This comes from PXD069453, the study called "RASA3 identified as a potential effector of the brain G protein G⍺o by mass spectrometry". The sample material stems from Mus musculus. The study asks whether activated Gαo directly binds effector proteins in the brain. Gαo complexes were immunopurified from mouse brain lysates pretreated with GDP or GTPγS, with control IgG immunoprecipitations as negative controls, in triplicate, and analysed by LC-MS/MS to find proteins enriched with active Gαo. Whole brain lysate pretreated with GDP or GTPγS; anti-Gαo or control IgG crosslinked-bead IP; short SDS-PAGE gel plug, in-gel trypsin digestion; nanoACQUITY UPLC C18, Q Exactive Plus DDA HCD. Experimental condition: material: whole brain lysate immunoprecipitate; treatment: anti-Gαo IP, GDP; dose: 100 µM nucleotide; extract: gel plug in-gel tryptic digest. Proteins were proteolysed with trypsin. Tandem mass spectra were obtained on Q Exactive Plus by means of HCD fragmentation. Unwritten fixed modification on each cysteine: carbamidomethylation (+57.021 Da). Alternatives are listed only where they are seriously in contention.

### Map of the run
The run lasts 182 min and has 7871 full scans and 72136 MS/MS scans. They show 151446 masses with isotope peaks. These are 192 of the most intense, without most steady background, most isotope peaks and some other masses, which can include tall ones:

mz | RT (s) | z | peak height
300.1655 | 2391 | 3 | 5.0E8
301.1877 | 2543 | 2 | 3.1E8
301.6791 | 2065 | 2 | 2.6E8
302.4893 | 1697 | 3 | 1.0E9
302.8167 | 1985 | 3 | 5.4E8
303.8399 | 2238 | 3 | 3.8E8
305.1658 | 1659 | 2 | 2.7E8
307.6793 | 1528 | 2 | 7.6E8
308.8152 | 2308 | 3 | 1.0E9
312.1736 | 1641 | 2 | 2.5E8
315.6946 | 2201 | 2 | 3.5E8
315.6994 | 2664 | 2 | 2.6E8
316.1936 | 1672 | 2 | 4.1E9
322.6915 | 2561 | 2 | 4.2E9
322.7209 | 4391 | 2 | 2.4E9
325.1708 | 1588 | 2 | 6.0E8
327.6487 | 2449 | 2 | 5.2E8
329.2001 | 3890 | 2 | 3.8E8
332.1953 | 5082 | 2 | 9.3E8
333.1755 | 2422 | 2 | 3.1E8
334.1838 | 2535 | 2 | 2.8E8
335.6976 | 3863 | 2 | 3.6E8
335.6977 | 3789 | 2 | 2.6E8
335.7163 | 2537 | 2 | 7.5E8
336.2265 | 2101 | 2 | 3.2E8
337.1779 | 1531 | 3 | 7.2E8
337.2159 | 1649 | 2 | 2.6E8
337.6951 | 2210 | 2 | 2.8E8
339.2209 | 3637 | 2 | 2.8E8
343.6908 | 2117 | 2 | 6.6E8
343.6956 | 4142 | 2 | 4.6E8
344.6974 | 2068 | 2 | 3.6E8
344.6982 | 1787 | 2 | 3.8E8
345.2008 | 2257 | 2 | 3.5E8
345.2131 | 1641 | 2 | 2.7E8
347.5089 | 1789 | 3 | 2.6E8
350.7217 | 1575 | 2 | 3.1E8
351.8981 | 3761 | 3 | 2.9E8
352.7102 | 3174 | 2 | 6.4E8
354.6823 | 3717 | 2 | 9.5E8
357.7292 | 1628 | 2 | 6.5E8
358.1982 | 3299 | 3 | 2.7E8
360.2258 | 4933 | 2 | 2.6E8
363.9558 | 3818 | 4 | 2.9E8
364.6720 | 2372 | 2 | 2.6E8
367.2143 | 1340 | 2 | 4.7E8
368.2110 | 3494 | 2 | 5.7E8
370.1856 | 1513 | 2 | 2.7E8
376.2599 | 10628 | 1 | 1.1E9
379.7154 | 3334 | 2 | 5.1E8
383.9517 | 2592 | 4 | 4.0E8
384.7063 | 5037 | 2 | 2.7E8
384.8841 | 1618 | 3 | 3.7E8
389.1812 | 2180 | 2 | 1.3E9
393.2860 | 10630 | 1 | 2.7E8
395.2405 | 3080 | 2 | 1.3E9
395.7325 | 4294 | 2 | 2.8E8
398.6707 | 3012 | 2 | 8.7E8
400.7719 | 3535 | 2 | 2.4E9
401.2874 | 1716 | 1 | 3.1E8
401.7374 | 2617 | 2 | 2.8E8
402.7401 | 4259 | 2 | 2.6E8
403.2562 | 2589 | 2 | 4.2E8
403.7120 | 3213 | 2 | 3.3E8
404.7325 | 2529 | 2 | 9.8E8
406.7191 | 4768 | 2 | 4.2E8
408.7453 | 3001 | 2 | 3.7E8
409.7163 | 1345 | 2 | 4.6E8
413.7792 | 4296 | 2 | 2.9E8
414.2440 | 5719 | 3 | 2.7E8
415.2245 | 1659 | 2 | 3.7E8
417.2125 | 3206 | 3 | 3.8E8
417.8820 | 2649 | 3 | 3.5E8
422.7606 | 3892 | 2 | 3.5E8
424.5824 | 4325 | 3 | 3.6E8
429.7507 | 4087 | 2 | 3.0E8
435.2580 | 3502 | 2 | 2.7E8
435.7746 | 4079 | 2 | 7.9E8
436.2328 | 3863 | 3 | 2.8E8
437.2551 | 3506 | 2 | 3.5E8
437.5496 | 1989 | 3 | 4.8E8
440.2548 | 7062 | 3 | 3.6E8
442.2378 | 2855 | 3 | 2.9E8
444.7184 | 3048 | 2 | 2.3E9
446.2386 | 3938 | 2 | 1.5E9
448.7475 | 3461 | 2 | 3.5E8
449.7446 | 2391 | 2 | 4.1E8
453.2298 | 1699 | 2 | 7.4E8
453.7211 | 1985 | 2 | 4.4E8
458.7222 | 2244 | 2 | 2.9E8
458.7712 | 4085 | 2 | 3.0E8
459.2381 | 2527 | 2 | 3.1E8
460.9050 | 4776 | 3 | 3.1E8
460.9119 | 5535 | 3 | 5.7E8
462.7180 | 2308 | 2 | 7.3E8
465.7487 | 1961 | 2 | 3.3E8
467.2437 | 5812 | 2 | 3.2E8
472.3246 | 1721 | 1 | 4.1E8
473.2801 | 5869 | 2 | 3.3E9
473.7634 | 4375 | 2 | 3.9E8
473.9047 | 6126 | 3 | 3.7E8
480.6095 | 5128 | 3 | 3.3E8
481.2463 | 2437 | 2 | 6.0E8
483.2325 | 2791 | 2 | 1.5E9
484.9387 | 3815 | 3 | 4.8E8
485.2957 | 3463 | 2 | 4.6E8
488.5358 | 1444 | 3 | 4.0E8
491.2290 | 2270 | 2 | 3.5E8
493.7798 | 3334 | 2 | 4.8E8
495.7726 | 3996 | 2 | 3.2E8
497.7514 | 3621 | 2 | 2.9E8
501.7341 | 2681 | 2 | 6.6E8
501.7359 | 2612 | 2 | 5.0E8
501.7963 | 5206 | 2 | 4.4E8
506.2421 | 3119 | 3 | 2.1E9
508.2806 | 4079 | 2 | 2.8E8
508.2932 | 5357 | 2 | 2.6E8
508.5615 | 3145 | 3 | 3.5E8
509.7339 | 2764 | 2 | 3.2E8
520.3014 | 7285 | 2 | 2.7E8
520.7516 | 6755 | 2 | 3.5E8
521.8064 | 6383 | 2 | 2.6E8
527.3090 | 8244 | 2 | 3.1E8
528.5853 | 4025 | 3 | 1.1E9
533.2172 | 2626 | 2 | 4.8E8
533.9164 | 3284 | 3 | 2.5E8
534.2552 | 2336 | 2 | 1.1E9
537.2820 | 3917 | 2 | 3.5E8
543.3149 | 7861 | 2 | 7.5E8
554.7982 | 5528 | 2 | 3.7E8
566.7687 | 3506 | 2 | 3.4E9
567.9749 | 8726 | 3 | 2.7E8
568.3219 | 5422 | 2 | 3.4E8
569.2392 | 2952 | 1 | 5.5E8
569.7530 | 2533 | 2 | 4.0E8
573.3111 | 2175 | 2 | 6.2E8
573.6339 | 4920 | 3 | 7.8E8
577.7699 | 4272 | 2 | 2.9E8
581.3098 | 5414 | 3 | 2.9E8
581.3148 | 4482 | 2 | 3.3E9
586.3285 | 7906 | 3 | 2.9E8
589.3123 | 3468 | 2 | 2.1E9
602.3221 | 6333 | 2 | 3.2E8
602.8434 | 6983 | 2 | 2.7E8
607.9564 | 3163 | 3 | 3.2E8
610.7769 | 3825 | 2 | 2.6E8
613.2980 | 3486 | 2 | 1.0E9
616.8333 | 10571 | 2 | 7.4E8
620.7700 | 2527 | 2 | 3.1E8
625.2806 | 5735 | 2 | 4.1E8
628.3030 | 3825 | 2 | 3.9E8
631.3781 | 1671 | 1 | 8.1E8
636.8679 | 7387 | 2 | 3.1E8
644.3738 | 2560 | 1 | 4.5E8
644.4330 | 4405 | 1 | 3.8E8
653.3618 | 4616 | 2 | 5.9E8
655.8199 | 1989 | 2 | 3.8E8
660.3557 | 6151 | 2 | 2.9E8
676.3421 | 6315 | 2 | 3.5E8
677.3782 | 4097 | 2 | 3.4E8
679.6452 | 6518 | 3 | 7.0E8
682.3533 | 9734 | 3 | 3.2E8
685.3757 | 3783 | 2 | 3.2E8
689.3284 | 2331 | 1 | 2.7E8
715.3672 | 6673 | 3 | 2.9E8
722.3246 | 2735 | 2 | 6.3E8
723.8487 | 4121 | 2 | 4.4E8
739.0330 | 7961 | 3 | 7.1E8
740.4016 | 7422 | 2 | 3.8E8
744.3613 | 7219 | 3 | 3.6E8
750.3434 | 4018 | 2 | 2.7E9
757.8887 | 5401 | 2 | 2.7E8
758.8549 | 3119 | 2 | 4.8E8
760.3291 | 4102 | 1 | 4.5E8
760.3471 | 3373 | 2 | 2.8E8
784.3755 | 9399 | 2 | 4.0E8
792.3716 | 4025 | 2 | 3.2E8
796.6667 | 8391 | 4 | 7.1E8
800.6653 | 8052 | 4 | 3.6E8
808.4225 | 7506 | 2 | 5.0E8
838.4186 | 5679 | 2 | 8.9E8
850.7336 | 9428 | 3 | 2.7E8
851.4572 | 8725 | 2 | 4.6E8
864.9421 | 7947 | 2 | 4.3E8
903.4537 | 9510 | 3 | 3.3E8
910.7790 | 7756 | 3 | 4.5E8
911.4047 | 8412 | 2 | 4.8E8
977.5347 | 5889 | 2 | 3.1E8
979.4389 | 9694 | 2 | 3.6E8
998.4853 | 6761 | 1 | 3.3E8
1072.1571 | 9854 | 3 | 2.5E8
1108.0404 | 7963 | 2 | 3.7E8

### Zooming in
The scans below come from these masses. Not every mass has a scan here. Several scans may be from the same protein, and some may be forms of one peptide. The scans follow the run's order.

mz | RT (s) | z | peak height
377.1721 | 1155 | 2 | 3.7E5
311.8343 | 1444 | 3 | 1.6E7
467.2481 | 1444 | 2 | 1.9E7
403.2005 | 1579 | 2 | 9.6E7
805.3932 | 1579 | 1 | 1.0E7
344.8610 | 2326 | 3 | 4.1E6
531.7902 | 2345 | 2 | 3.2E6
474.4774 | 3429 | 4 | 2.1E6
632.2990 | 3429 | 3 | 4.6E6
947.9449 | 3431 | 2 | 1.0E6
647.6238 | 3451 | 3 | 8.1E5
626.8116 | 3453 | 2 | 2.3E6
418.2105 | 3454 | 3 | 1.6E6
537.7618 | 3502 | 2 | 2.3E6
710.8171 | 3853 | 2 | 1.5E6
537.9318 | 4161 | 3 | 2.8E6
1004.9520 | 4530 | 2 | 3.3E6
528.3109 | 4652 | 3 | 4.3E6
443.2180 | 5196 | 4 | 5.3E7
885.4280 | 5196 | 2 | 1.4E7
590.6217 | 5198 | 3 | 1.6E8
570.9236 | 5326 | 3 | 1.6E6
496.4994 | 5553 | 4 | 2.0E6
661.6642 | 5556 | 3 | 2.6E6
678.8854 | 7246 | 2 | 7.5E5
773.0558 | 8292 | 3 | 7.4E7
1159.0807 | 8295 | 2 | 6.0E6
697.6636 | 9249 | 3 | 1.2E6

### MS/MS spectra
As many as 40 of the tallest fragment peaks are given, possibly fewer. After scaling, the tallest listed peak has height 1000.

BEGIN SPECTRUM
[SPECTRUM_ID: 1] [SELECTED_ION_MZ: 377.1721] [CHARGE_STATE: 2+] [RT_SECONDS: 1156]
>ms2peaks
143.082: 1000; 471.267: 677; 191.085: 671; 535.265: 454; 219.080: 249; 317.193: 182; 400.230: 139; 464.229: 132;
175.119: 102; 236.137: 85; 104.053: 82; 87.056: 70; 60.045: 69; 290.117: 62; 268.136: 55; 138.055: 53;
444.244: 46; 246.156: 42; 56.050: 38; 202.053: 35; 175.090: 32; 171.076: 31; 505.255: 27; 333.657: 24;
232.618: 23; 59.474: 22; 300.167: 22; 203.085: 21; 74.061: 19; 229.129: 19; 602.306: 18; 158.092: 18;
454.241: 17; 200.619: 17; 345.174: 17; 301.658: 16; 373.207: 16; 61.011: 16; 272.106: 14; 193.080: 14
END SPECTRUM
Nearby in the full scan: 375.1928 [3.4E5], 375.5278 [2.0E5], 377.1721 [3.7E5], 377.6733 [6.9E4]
Top candidate: SMAM(+15.99)AAR (secure)
What each peak is: [(60.045, "a1"), (104.053, "imm. M"), (143.082, "int. AA"), (158.092, "y1-NH3"), (175.090, "int. MA-CO"), (175.119, "y1"), (191.085, "a2"), (200.619, "y4-CH4SO^2+"), (203.085, "int. MA"), (219.080, "b2"), (229.129, "y2-NH3"), (232.618, "y4^2+"), (236.137, "y5-CH4SO^2+"), (246.156, "y2"), (268.136, "y5^2+"), (272.106, "b3-H2O"), (290.117, "b3"), (300.167, "y3-NH3"), (301.658, "y6-CH4SO^2+"), (317.193, "y3"), (333.657, "y6^2+"), (345.174, "p-CH4SO^2+"), (400.230, "y4-CH4SO"), (464.229, "y4"), (471.267, "y5-CH4SO"), (535.265, "y5"), (602.306, "y6-CH4SO")]

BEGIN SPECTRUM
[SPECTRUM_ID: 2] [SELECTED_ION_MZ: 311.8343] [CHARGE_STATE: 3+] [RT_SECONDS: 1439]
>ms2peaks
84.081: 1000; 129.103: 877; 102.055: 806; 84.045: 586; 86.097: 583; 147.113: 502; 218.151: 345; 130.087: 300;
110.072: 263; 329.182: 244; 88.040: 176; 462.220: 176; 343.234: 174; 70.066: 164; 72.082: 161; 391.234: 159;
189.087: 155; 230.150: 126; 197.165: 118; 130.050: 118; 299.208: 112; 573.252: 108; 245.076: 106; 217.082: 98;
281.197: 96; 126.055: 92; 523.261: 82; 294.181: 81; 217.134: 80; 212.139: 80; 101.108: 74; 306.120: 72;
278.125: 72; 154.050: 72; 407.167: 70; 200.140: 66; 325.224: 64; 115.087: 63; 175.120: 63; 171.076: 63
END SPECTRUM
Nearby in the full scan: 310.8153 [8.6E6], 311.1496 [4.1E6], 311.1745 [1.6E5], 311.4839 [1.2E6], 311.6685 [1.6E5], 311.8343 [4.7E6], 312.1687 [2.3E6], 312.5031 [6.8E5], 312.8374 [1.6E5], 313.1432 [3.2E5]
Top candidate: KTLEDEAK (secure)
What each peak is: [(84.045, "imm. E-H2O"), (84.081, "imm. K-NH3"), (86.097, "imm. L/I"), (88.040, "imm. D"), (101.108, "a1"), (102.055, "imm. E"), (129.103, "y1-H2O"), (130.087, "y1-NH3"), (147.113, "y1"), (200.140, "y2-H2O"), (212.139, "b2-H2O"), (218.151, "y2"), (230.150, "b2"), (325.224, "b3-H2O"), (329.182, "y3-H2O"), (343.234, "b3"), (462.220, "y4"), (573.252, "y5-H2O")]

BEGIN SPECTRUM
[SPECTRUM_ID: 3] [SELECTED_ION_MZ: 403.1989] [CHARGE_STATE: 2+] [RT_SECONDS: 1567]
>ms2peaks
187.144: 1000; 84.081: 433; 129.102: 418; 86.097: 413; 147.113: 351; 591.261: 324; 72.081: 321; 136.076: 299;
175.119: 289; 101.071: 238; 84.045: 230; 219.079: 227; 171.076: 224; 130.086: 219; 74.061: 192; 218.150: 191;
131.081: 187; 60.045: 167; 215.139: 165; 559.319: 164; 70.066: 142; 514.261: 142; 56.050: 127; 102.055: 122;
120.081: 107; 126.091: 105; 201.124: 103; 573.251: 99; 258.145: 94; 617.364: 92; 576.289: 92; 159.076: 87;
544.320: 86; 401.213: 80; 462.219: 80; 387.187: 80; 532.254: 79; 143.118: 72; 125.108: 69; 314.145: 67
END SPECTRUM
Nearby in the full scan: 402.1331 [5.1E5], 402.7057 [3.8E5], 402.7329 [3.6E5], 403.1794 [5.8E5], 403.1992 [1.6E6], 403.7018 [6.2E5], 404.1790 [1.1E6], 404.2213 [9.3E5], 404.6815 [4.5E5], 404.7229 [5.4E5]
Against scan 2, this peptide measures about 128.10 Da lighter. Recurring here: that scan's y1, y2 and y4. Shifted by that mass: scan 2's b3 to 215.139 (b2 here).
Top candidate: TLEDEAK (secure)
What each peak is: [(74.061, "a1"), (84.045, "imm. E-H2O"), (84.081, "imm. K-NH3"), (86.097, "imm. L/I"), (102.055, "imm. E"), (129.102, "y1-H2O"), (130.086, "y1-NH3"), (147.113, "y1"), (187.144, "a2"), (201.124, "y2-NH3"), (215.139, "b2"), (218.150, "y2"), (462.219, "y4"), (573.251, "y5-H2O"), (591.261, "y5")]

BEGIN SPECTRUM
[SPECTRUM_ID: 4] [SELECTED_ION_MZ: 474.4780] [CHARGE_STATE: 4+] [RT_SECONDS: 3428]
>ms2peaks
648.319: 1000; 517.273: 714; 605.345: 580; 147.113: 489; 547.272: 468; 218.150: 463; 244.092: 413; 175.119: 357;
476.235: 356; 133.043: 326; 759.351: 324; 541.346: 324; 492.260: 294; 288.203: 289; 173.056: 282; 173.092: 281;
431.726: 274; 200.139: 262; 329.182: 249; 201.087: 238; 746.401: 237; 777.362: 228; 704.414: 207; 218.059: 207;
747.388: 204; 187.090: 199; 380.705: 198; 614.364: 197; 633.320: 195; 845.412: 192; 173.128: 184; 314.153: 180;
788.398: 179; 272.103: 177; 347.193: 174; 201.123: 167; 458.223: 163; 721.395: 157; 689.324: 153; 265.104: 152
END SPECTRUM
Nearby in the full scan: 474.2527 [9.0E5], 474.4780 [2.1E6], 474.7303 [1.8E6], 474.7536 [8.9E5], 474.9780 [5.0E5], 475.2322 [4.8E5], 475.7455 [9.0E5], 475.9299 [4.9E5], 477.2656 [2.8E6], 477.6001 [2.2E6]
Top candidate: KKMEDGVGCLETAEEAK (secure)
What each peak is: [(133.043, "imm. C(cam)"), (147.113, "y1"), (173.056, "int. DG"), (173.092, "int. TA"), (200.139, "y2-H2O"), (201.087, "int. AE"), (201.123, "y2-NH3"), (218.059, "int. GC"), (218.150, "y2"), (329.182, "y3-H2O"), (347.193, "y3"), (458.223, "y4-H2O"), (476.235, "y4"), (547.272, "y5"), (648.319, "y6"), (689.324, "b6"), (759.351, "y7-H2O"), (777.362, "y7"), (788.398, "b7"), (845.412, "b8")]

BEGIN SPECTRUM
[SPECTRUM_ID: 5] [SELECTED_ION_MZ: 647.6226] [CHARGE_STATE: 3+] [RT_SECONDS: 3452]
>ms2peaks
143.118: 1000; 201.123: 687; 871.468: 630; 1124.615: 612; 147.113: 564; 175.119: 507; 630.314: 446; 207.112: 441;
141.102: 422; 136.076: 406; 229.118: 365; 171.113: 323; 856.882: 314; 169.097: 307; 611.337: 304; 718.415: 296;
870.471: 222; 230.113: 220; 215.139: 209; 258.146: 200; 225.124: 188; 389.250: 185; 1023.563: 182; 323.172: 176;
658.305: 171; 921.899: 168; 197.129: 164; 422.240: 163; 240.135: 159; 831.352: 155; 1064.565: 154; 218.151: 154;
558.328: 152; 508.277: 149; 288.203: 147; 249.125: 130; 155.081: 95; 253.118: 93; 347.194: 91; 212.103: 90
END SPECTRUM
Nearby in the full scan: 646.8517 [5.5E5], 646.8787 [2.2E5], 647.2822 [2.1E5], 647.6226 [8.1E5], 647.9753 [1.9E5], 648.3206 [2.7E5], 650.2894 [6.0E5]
Top candidate: VEEEEERCQ(+0.98)YLQAEK (outside chance); alternatively VEEEEERCQYLQ(+0.98)AEK (outside chance)
What each peak is, assuming the first: [(136.076, "imm. Y"), (147.113, "y1"), (201.123, "a2"), (229.118, "b2"), (258.146, "y2-H2O"), (347.194, "y3"), (856.882, "y13^2+")]

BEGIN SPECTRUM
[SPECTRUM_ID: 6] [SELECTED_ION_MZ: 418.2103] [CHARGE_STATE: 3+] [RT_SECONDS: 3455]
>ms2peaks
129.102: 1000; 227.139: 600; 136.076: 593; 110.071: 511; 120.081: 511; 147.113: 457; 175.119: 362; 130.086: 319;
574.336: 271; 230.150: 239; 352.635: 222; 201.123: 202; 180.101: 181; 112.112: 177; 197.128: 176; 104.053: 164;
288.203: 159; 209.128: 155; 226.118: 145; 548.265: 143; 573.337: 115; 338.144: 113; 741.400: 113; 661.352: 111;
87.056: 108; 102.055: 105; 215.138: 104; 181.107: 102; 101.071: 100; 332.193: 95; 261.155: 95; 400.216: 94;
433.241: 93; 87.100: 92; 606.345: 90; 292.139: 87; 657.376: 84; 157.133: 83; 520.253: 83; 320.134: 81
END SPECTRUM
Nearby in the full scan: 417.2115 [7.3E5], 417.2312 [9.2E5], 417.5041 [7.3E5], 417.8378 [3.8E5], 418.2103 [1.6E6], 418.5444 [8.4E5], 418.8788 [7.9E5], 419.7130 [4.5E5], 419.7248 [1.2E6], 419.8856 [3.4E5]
Top candidate: (+26.02)-DLEAHIDTANK (probable)
What each peak is: [(87.056, "imm. N"), (102.055, "imm. E"), (110.071, "imm. H"), (129.102, "y1-H2O"), (130.086, "y1-NH3"), (147.113, "y1"), (227.139, "a2"), (261.155, "y2"), (320.134, "int. EAH-H2O"), (332.193, "y3"), (338.144, "int. EAH"), (433.241, "y4"), (548.265, "y5"), (661.352, "y6")]

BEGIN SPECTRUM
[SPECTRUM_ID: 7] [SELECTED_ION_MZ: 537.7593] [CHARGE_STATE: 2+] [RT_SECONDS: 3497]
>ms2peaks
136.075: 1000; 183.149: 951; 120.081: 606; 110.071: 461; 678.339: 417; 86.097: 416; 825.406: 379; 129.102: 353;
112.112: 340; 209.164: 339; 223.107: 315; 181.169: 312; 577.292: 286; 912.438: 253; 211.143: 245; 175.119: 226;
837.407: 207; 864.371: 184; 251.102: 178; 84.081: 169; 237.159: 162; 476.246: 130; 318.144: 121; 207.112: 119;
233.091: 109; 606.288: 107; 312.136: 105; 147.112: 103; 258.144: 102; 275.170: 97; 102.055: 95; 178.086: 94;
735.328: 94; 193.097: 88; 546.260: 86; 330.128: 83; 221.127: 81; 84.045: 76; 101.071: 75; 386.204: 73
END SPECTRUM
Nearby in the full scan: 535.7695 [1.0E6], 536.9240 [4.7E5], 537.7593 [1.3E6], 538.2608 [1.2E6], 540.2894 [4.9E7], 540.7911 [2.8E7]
Top candidate: (+26.02)-ALEEAMEQK (favoured)
What each peak is: [(84.045, "imm. E-H2O"), (84.081, "imm. K-NH3"), (86.097, "imm. L/I"), (101.071, "imm. Q"), (102.055, "imm. E"), (129.102, "y1-H2O"), (147.112, "y1"), (183.149, "a2"), (211.143, "b2"), (258.144, "y2-NH3"), (275.170, "y2"), (330.128, "int. EEA"), (386.204, "y3-H2O"), (606.288, "y5"), (735.328, "y6"), (864.371, "y7")]

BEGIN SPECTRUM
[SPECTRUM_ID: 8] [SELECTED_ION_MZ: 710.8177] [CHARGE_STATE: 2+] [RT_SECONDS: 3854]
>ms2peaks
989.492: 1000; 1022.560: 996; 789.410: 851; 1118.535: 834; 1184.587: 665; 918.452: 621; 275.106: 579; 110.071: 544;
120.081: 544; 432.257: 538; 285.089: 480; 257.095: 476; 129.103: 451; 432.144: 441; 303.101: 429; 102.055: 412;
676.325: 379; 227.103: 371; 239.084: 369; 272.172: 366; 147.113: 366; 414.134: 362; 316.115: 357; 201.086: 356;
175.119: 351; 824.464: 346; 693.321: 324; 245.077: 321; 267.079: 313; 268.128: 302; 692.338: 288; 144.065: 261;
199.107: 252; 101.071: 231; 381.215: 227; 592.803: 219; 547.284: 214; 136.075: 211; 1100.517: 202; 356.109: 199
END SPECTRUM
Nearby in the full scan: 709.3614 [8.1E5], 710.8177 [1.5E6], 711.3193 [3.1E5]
Top candidate: (+26.02)-EM(+15.99)EAELEDERK (probable)
What each peak is: [(102.055, "imm. E"), (129.103, "y1-H2O"), (147.113, "y1"), (201.086, "int. EA"), (245.077, "int. ED"), (275.106, "a2"), (285.089, "b2-H2O"), (303.101, "b2"), (414.134, "b3-H2O"), (432.144, "b3"), (432.257, "y3"), (547.284, "y4"), (676.325, "y5"), (789.410, "y6"), (918.452, "y7"), (989.492, "y8"), (1100.517, "y9-H2O"), (1118.535, "y9")]

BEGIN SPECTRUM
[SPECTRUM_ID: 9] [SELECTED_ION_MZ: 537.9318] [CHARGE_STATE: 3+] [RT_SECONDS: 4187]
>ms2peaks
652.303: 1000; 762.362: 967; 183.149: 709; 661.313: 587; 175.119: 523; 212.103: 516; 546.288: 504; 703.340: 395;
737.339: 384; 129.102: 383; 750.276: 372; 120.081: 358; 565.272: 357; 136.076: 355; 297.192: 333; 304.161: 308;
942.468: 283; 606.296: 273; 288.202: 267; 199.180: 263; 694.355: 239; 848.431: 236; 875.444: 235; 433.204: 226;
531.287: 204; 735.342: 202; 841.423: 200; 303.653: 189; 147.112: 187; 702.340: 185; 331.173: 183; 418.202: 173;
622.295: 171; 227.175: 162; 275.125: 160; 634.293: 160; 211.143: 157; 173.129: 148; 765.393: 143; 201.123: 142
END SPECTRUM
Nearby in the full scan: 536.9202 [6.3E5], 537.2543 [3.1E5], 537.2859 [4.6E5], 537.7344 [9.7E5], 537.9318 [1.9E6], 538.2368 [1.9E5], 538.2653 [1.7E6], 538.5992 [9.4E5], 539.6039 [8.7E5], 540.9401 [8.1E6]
Top candidate: (+26.02)-NKHEAMITDLEER (favoured)
What each peak is: [(175.119, "y1"), (303.653, "b5^2+"), (304.161, "y2"), (433.204, "y3"), (546.288, "y4"), (606.296, "b5"), (661.313, "y5"), (737.339, "b6"), (762.362, "y6"), (875.444, "y7")]

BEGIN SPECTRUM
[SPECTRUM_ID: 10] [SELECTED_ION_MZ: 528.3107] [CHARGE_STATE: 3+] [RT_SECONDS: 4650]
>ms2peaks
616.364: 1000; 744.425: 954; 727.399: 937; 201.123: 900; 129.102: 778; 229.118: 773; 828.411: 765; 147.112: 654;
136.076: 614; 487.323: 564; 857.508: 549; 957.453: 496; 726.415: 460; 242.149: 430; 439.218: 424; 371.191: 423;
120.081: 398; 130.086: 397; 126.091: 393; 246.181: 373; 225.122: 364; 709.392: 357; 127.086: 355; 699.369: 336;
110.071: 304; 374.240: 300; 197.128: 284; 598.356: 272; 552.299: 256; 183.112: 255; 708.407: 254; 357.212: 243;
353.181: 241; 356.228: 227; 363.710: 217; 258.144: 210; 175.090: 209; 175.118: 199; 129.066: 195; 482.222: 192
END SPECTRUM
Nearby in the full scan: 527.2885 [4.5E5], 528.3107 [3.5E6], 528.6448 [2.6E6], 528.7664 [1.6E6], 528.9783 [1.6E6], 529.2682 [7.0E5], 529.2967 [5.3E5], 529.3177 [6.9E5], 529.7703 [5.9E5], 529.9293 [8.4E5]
Top candidate: (+42.01)-KKVEAQLQELQVK (favoured); alternatively KK(+42.01)VEAQLQELQVK (outside chance); alternatively K(+42.01)KVEAQLQELQVK (outside chance)
What each peak is, assuming the first: [(129.102, "y1-H2O"), (130.086, "y1-NH3"), (147.112, "y1"), (201.123, "int. VE-CO"), (229.118, "int. VE"), (242.149, "int. QL"), (246.181, "y2"), (353.181, "int. LQE-H2O"), (356.228, "y3-H2O"), (357.212, "y3-NH3"), (363.710, "b6^2+"), (371.191, "int. LQE"), (374.240, "y3"), (487.323, "y4"), (598.356, "b5"), (616.364, "y5"), (708.407, "b6-H2O"), (709.392, "b6-NH3"), (726.415, "b6"), (727.399, "y6-NH3"), (744.425, "y6"), (857.508, "y7")]

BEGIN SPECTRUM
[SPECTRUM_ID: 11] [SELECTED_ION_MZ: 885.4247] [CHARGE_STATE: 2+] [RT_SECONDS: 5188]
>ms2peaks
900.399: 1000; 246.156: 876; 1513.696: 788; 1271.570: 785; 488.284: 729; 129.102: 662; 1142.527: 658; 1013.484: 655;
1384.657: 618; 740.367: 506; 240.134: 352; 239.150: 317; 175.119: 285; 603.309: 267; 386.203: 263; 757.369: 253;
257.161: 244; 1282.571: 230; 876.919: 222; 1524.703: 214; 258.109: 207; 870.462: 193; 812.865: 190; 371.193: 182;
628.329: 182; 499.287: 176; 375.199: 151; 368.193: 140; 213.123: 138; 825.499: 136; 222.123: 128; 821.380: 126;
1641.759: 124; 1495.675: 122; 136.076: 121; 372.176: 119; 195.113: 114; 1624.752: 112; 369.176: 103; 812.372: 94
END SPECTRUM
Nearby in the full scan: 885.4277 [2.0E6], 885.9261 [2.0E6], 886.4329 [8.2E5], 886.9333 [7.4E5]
Top candidate: KQELEEICHDLEAR (secure)
What each peak is: [(175.119, "y1"), (239.150, "b2-H2O"), (240.134, "b2-NH3"), (246.156, "y2"), (257.161, "b2"), (258.109, "int. QE"), (368.193, "b3-H2O"), (369.176, "b3-NH3"), (371.193, "int. QEL"), (372.176, "int. ELE"), (375.199, "y3"), (386.203, "b3"), (488.284, "y4"), (499.287, "b4"), (603.309, "y5"), (628.329, "b5"), (740.367, "y6"), (757.369, "b6"), (812.372, "y13-H2O^2+"), (812.865, "y13-NH3^2+"), (821.380, "y13^2+"), (870.462, "b7"), (876.919, "p-NH3^2+"), (900.399, "y7"), (1013.484, "y8"), (1142.527, "y9"), (1271.570, "y10"), (1282.571, "b10"), (1384.657, "y11"), (1495.675, "y12-H2O"), (1513.696, "y12"), (1524.703, "b12"), (1641.759, "y13")]

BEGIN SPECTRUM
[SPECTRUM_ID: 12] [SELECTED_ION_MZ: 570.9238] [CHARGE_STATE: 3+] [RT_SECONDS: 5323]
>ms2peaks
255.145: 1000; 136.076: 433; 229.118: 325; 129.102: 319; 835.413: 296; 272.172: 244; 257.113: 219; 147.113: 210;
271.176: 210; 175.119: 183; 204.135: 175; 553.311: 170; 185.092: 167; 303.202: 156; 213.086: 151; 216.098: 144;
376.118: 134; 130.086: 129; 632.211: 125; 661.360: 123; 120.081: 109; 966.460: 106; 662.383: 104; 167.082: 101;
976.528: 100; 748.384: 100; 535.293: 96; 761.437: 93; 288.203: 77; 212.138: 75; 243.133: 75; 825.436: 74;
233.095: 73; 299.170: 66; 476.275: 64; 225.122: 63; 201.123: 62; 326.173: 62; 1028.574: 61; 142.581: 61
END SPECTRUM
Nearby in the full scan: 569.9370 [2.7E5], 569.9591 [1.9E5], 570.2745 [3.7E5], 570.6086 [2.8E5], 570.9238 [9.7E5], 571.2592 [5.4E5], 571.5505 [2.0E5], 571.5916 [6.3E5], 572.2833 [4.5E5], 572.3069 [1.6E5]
Top candidate: (+26.02)-TEMEDLMSSKDDVGK (probable)
What each peak is: [(129.102, "y1-H2O"), (130.086, "y1-NH3"), (147.113, "y1"), (204.135, "y2"), (229.118, "a2"), (257.113, "b2"), (303.202, "y3"), (376.118, "int. MED"), (661.360, "y6"), (748.384, "y7"), (835.413, "y8"), (966.460, "y9")]

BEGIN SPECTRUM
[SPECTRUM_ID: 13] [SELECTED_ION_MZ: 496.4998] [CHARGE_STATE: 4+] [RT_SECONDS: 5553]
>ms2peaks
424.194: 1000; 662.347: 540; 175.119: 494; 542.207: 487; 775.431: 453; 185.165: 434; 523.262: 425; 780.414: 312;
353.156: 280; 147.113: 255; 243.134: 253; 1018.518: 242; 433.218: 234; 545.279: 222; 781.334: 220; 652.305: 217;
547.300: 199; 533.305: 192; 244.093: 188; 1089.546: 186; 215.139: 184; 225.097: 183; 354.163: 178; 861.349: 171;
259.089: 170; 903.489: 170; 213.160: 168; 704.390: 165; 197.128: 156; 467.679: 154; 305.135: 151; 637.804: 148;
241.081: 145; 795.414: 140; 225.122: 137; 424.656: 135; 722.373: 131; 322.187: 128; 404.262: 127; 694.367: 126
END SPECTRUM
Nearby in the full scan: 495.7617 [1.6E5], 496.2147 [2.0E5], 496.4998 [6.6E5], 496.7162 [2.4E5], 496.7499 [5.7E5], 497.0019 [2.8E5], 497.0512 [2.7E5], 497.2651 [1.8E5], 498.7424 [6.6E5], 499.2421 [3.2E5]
Top candidate: HSQAVEELADQLEQ(+0.98)TKR (secure)
What each peak is: [(175.119, "y1"), (215.139, "int. EL-CO"), (225.097, "b2"), (225.122, "int. EL-H2O"), (243.134, "int. EL"), (244.093, "int. DQ"), (353.156, "b3"), (404.262, "y3"), (424.194, "b4"), (523.262, "b5"), (533.305, "y4"), (545.279, "y9^2+"), (652.305, "b6"), (662.347, "y5"), (775.431, "y6"), (903.489, "y7"), (1018.518, "y8"), (1089.546, "y9")]

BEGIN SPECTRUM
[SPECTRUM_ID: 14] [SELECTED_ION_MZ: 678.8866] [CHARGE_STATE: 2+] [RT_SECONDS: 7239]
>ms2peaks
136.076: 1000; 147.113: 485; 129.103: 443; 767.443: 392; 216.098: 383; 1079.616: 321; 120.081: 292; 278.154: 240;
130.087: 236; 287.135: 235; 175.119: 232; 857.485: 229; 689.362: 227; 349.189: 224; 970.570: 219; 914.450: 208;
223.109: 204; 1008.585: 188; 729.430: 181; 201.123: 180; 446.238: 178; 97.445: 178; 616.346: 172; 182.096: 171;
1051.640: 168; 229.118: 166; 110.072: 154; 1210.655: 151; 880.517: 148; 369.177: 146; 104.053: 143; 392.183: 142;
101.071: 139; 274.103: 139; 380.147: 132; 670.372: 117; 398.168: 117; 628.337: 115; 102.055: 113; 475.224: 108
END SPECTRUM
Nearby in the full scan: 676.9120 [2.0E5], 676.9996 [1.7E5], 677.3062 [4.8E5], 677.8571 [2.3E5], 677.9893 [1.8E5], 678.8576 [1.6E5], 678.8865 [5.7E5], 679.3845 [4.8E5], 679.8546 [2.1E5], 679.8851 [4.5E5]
Top candidate: (+42.01)-LRLEVNLQAMK (uncertain)
What each peak is: [(101.071, "imm. Q"), (102.055, "imm. E"), (104.053, "imm. M"), (129.103, "y1-H2O"), (130.087, "y1-NH3"), (147.113, "y1"), (278.154, "y2"), (349.189, "y3"), (670.372, "p-NH3^2+"), (767.443, "b6"), (880.517, "b7"), (1008.585, "b8"), (1079.616, "b9"), (1210.655, "b10")]

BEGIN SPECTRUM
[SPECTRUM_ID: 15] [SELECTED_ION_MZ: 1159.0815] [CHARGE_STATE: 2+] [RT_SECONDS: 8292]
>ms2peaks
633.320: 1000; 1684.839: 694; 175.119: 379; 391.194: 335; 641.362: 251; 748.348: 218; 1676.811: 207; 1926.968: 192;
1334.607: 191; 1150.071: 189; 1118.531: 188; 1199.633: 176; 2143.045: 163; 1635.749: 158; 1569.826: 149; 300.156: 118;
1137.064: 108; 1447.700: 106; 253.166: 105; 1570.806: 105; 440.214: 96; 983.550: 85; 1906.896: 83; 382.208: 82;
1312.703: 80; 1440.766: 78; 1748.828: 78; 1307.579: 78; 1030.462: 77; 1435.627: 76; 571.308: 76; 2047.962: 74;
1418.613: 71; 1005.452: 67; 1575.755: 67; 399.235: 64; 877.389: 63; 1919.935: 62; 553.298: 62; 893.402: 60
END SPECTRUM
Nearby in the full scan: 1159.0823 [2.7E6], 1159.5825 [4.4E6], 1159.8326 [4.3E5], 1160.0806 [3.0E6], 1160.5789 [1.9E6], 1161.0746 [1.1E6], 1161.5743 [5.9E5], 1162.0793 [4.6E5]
Top candidate: IRELETQISELQEDLESER (secure)
What each peak is: [(175.119, "y1"), (253.166, "b2-NH3"), (382.208, "b3-NH3"), (391.194, "y3"), (399.235, "b3"), (633.320, "y5"), (641.362, "b5"), (748.348, "y6"), (877.389, "y7"), (983.550, "b8"), (1005.452, "y8"), (1118.531, "y9"), (1150.071, "p-H2O^2+"), (1199.633, "b10"), (1312.703, "b11"), (1334.607, "y11"), (1440.766, "b12"), (1447.700, "y12"), (1569.826, "b13"), (1575.755, "y13"), (1676.811, "y14"), (1684.839, "b14"), (1926.968, "b16"), (2047.962, "y17"), (2143.045, "b18")]

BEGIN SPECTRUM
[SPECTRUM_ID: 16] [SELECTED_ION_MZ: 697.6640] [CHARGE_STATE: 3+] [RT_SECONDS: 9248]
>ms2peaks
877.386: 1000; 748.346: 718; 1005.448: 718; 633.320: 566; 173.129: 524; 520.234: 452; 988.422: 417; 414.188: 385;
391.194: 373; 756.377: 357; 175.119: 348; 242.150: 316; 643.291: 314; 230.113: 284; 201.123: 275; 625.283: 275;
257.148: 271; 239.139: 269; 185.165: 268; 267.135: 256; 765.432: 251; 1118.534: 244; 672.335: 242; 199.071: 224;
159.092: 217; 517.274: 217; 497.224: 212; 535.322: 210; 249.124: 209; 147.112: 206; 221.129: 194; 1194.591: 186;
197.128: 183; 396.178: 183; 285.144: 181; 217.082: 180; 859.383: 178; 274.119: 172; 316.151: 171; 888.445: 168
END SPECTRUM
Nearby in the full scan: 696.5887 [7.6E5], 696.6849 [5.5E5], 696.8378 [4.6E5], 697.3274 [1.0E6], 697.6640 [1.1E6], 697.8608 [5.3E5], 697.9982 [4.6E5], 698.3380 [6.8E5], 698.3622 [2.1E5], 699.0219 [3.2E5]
Compared with scan 15, the neutral mass is about 226.18 Da lighter. Shared peaks include scan 15's y1, y3, y5, y6, y7, y8 and y9.
Top candidate: (+43.01)-ELETQISELQEDLESER (uncertain)
What each peak is: [(173.129, "int. IS-CO"), (175.119, "y1"), (199.071, "int. SE-H2O"), (201.123, "int. IS"), (217.082, "int. SE"), (230.113, "int. TQ"), (242.150, "int. QI"), (391.194, "y3"), (520.234, "y4"), (633.320, "y5"), (748.346, "y6"), (859.383, "y7-H2O"), (877.386, "y7"), (988.422, "y8-NH3"), (1005.448, "y8"), (1118.534, "y9")]

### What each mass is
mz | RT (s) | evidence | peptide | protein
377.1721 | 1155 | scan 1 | SMAM(+15.99)AAR | Myh9
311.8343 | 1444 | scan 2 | KTLEDEAK | Myh9
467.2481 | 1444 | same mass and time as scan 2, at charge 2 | KTLEDEAK | Myh9
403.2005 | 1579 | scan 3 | TLEDEAK | Myh9
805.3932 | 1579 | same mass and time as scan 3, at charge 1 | TLEDEAK | Myh9
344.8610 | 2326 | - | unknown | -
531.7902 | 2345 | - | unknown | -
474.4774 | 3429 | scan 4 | KKMEDGVGCLETAEEAK | Myh9
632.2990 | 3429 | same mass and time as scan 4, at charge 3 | KKMEDGVGCLETAEEAK | Myh9
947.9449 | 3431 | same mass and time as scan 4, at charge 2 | KKMEDGVGCLETAEEAK | Myh9
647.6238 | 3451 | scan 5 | VEEEEERCQ(+0.98)YLQAEK (only a guess) | Myh9, if the peptide is right
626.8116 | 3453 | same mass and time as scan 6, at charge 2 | (+26.02)-DLEAHIDTANK | Myh9
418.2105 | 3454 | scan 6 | (+26.02)-DLEAHIDTANK | Myh9
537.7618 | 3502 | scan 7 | (+26.02)-ALEEAMEQK (uncertain) | Myh9, if the peptide is right
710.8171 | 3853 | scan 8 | (+26.02)-EM(+15.99)EAELEDERK | Myh9
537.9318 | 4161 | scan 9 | (+26.02)-NKHEAMITDLEER (uncertain) | Myh9, if the peptide is right
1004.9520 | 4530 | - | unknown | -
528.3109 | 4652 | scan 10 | (+42.01)-KKVEAQLQELQVK (site uncertain) | Myh9
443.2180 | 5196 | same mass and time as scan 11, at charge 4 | KQELEEICHDLEAR | Myh9
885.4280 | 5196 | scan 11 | KQELEEICHDLEAR | Myh9
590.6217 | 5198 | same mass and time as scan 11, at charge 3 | KQELEEICHDLEAR | Myh9
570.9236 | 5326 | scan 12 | (+26.02)-TEMEDLMSSKDDVGK | Myh9
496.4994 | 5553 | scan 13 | HSQAVEELADQLEQ(+0.98)TKR | Myh9
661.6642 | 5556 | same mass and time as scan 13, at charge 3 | HSQAVEELADQLEQ(+0.98)TKR | Myh9
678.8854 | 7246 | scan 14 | (+42.01)-LRLEVNLQAMK (only a guess) | Myh9, if the peptide is right
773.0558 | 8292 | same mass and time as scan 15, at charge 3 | IRELETQISELQEDLESER | Myh9
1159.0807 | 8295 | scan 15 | IRELETQISELQEDLESER | Myh9
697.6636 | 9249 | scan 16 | (+43.01)-ELETQISELQEDLESER (uncertain) | Myh9, if the peptide is right

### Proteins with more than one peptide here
- Scans 1, 2, 3, 4, 6, 8, 10, 11, 12, 13 and 15: 11 peptides of Myosin-9 (Myh9, Q8VDD5). These scans cover residues 910-923, 1106-1124, 1174-1181, 1194-1210, 1248-1260, 1371-1387, 1504-1518, 1593-1603, 1606-1612 and 1621-1631 of its 1960 residues. Scans 5, 7, 9, 14 and 16 may belong here too.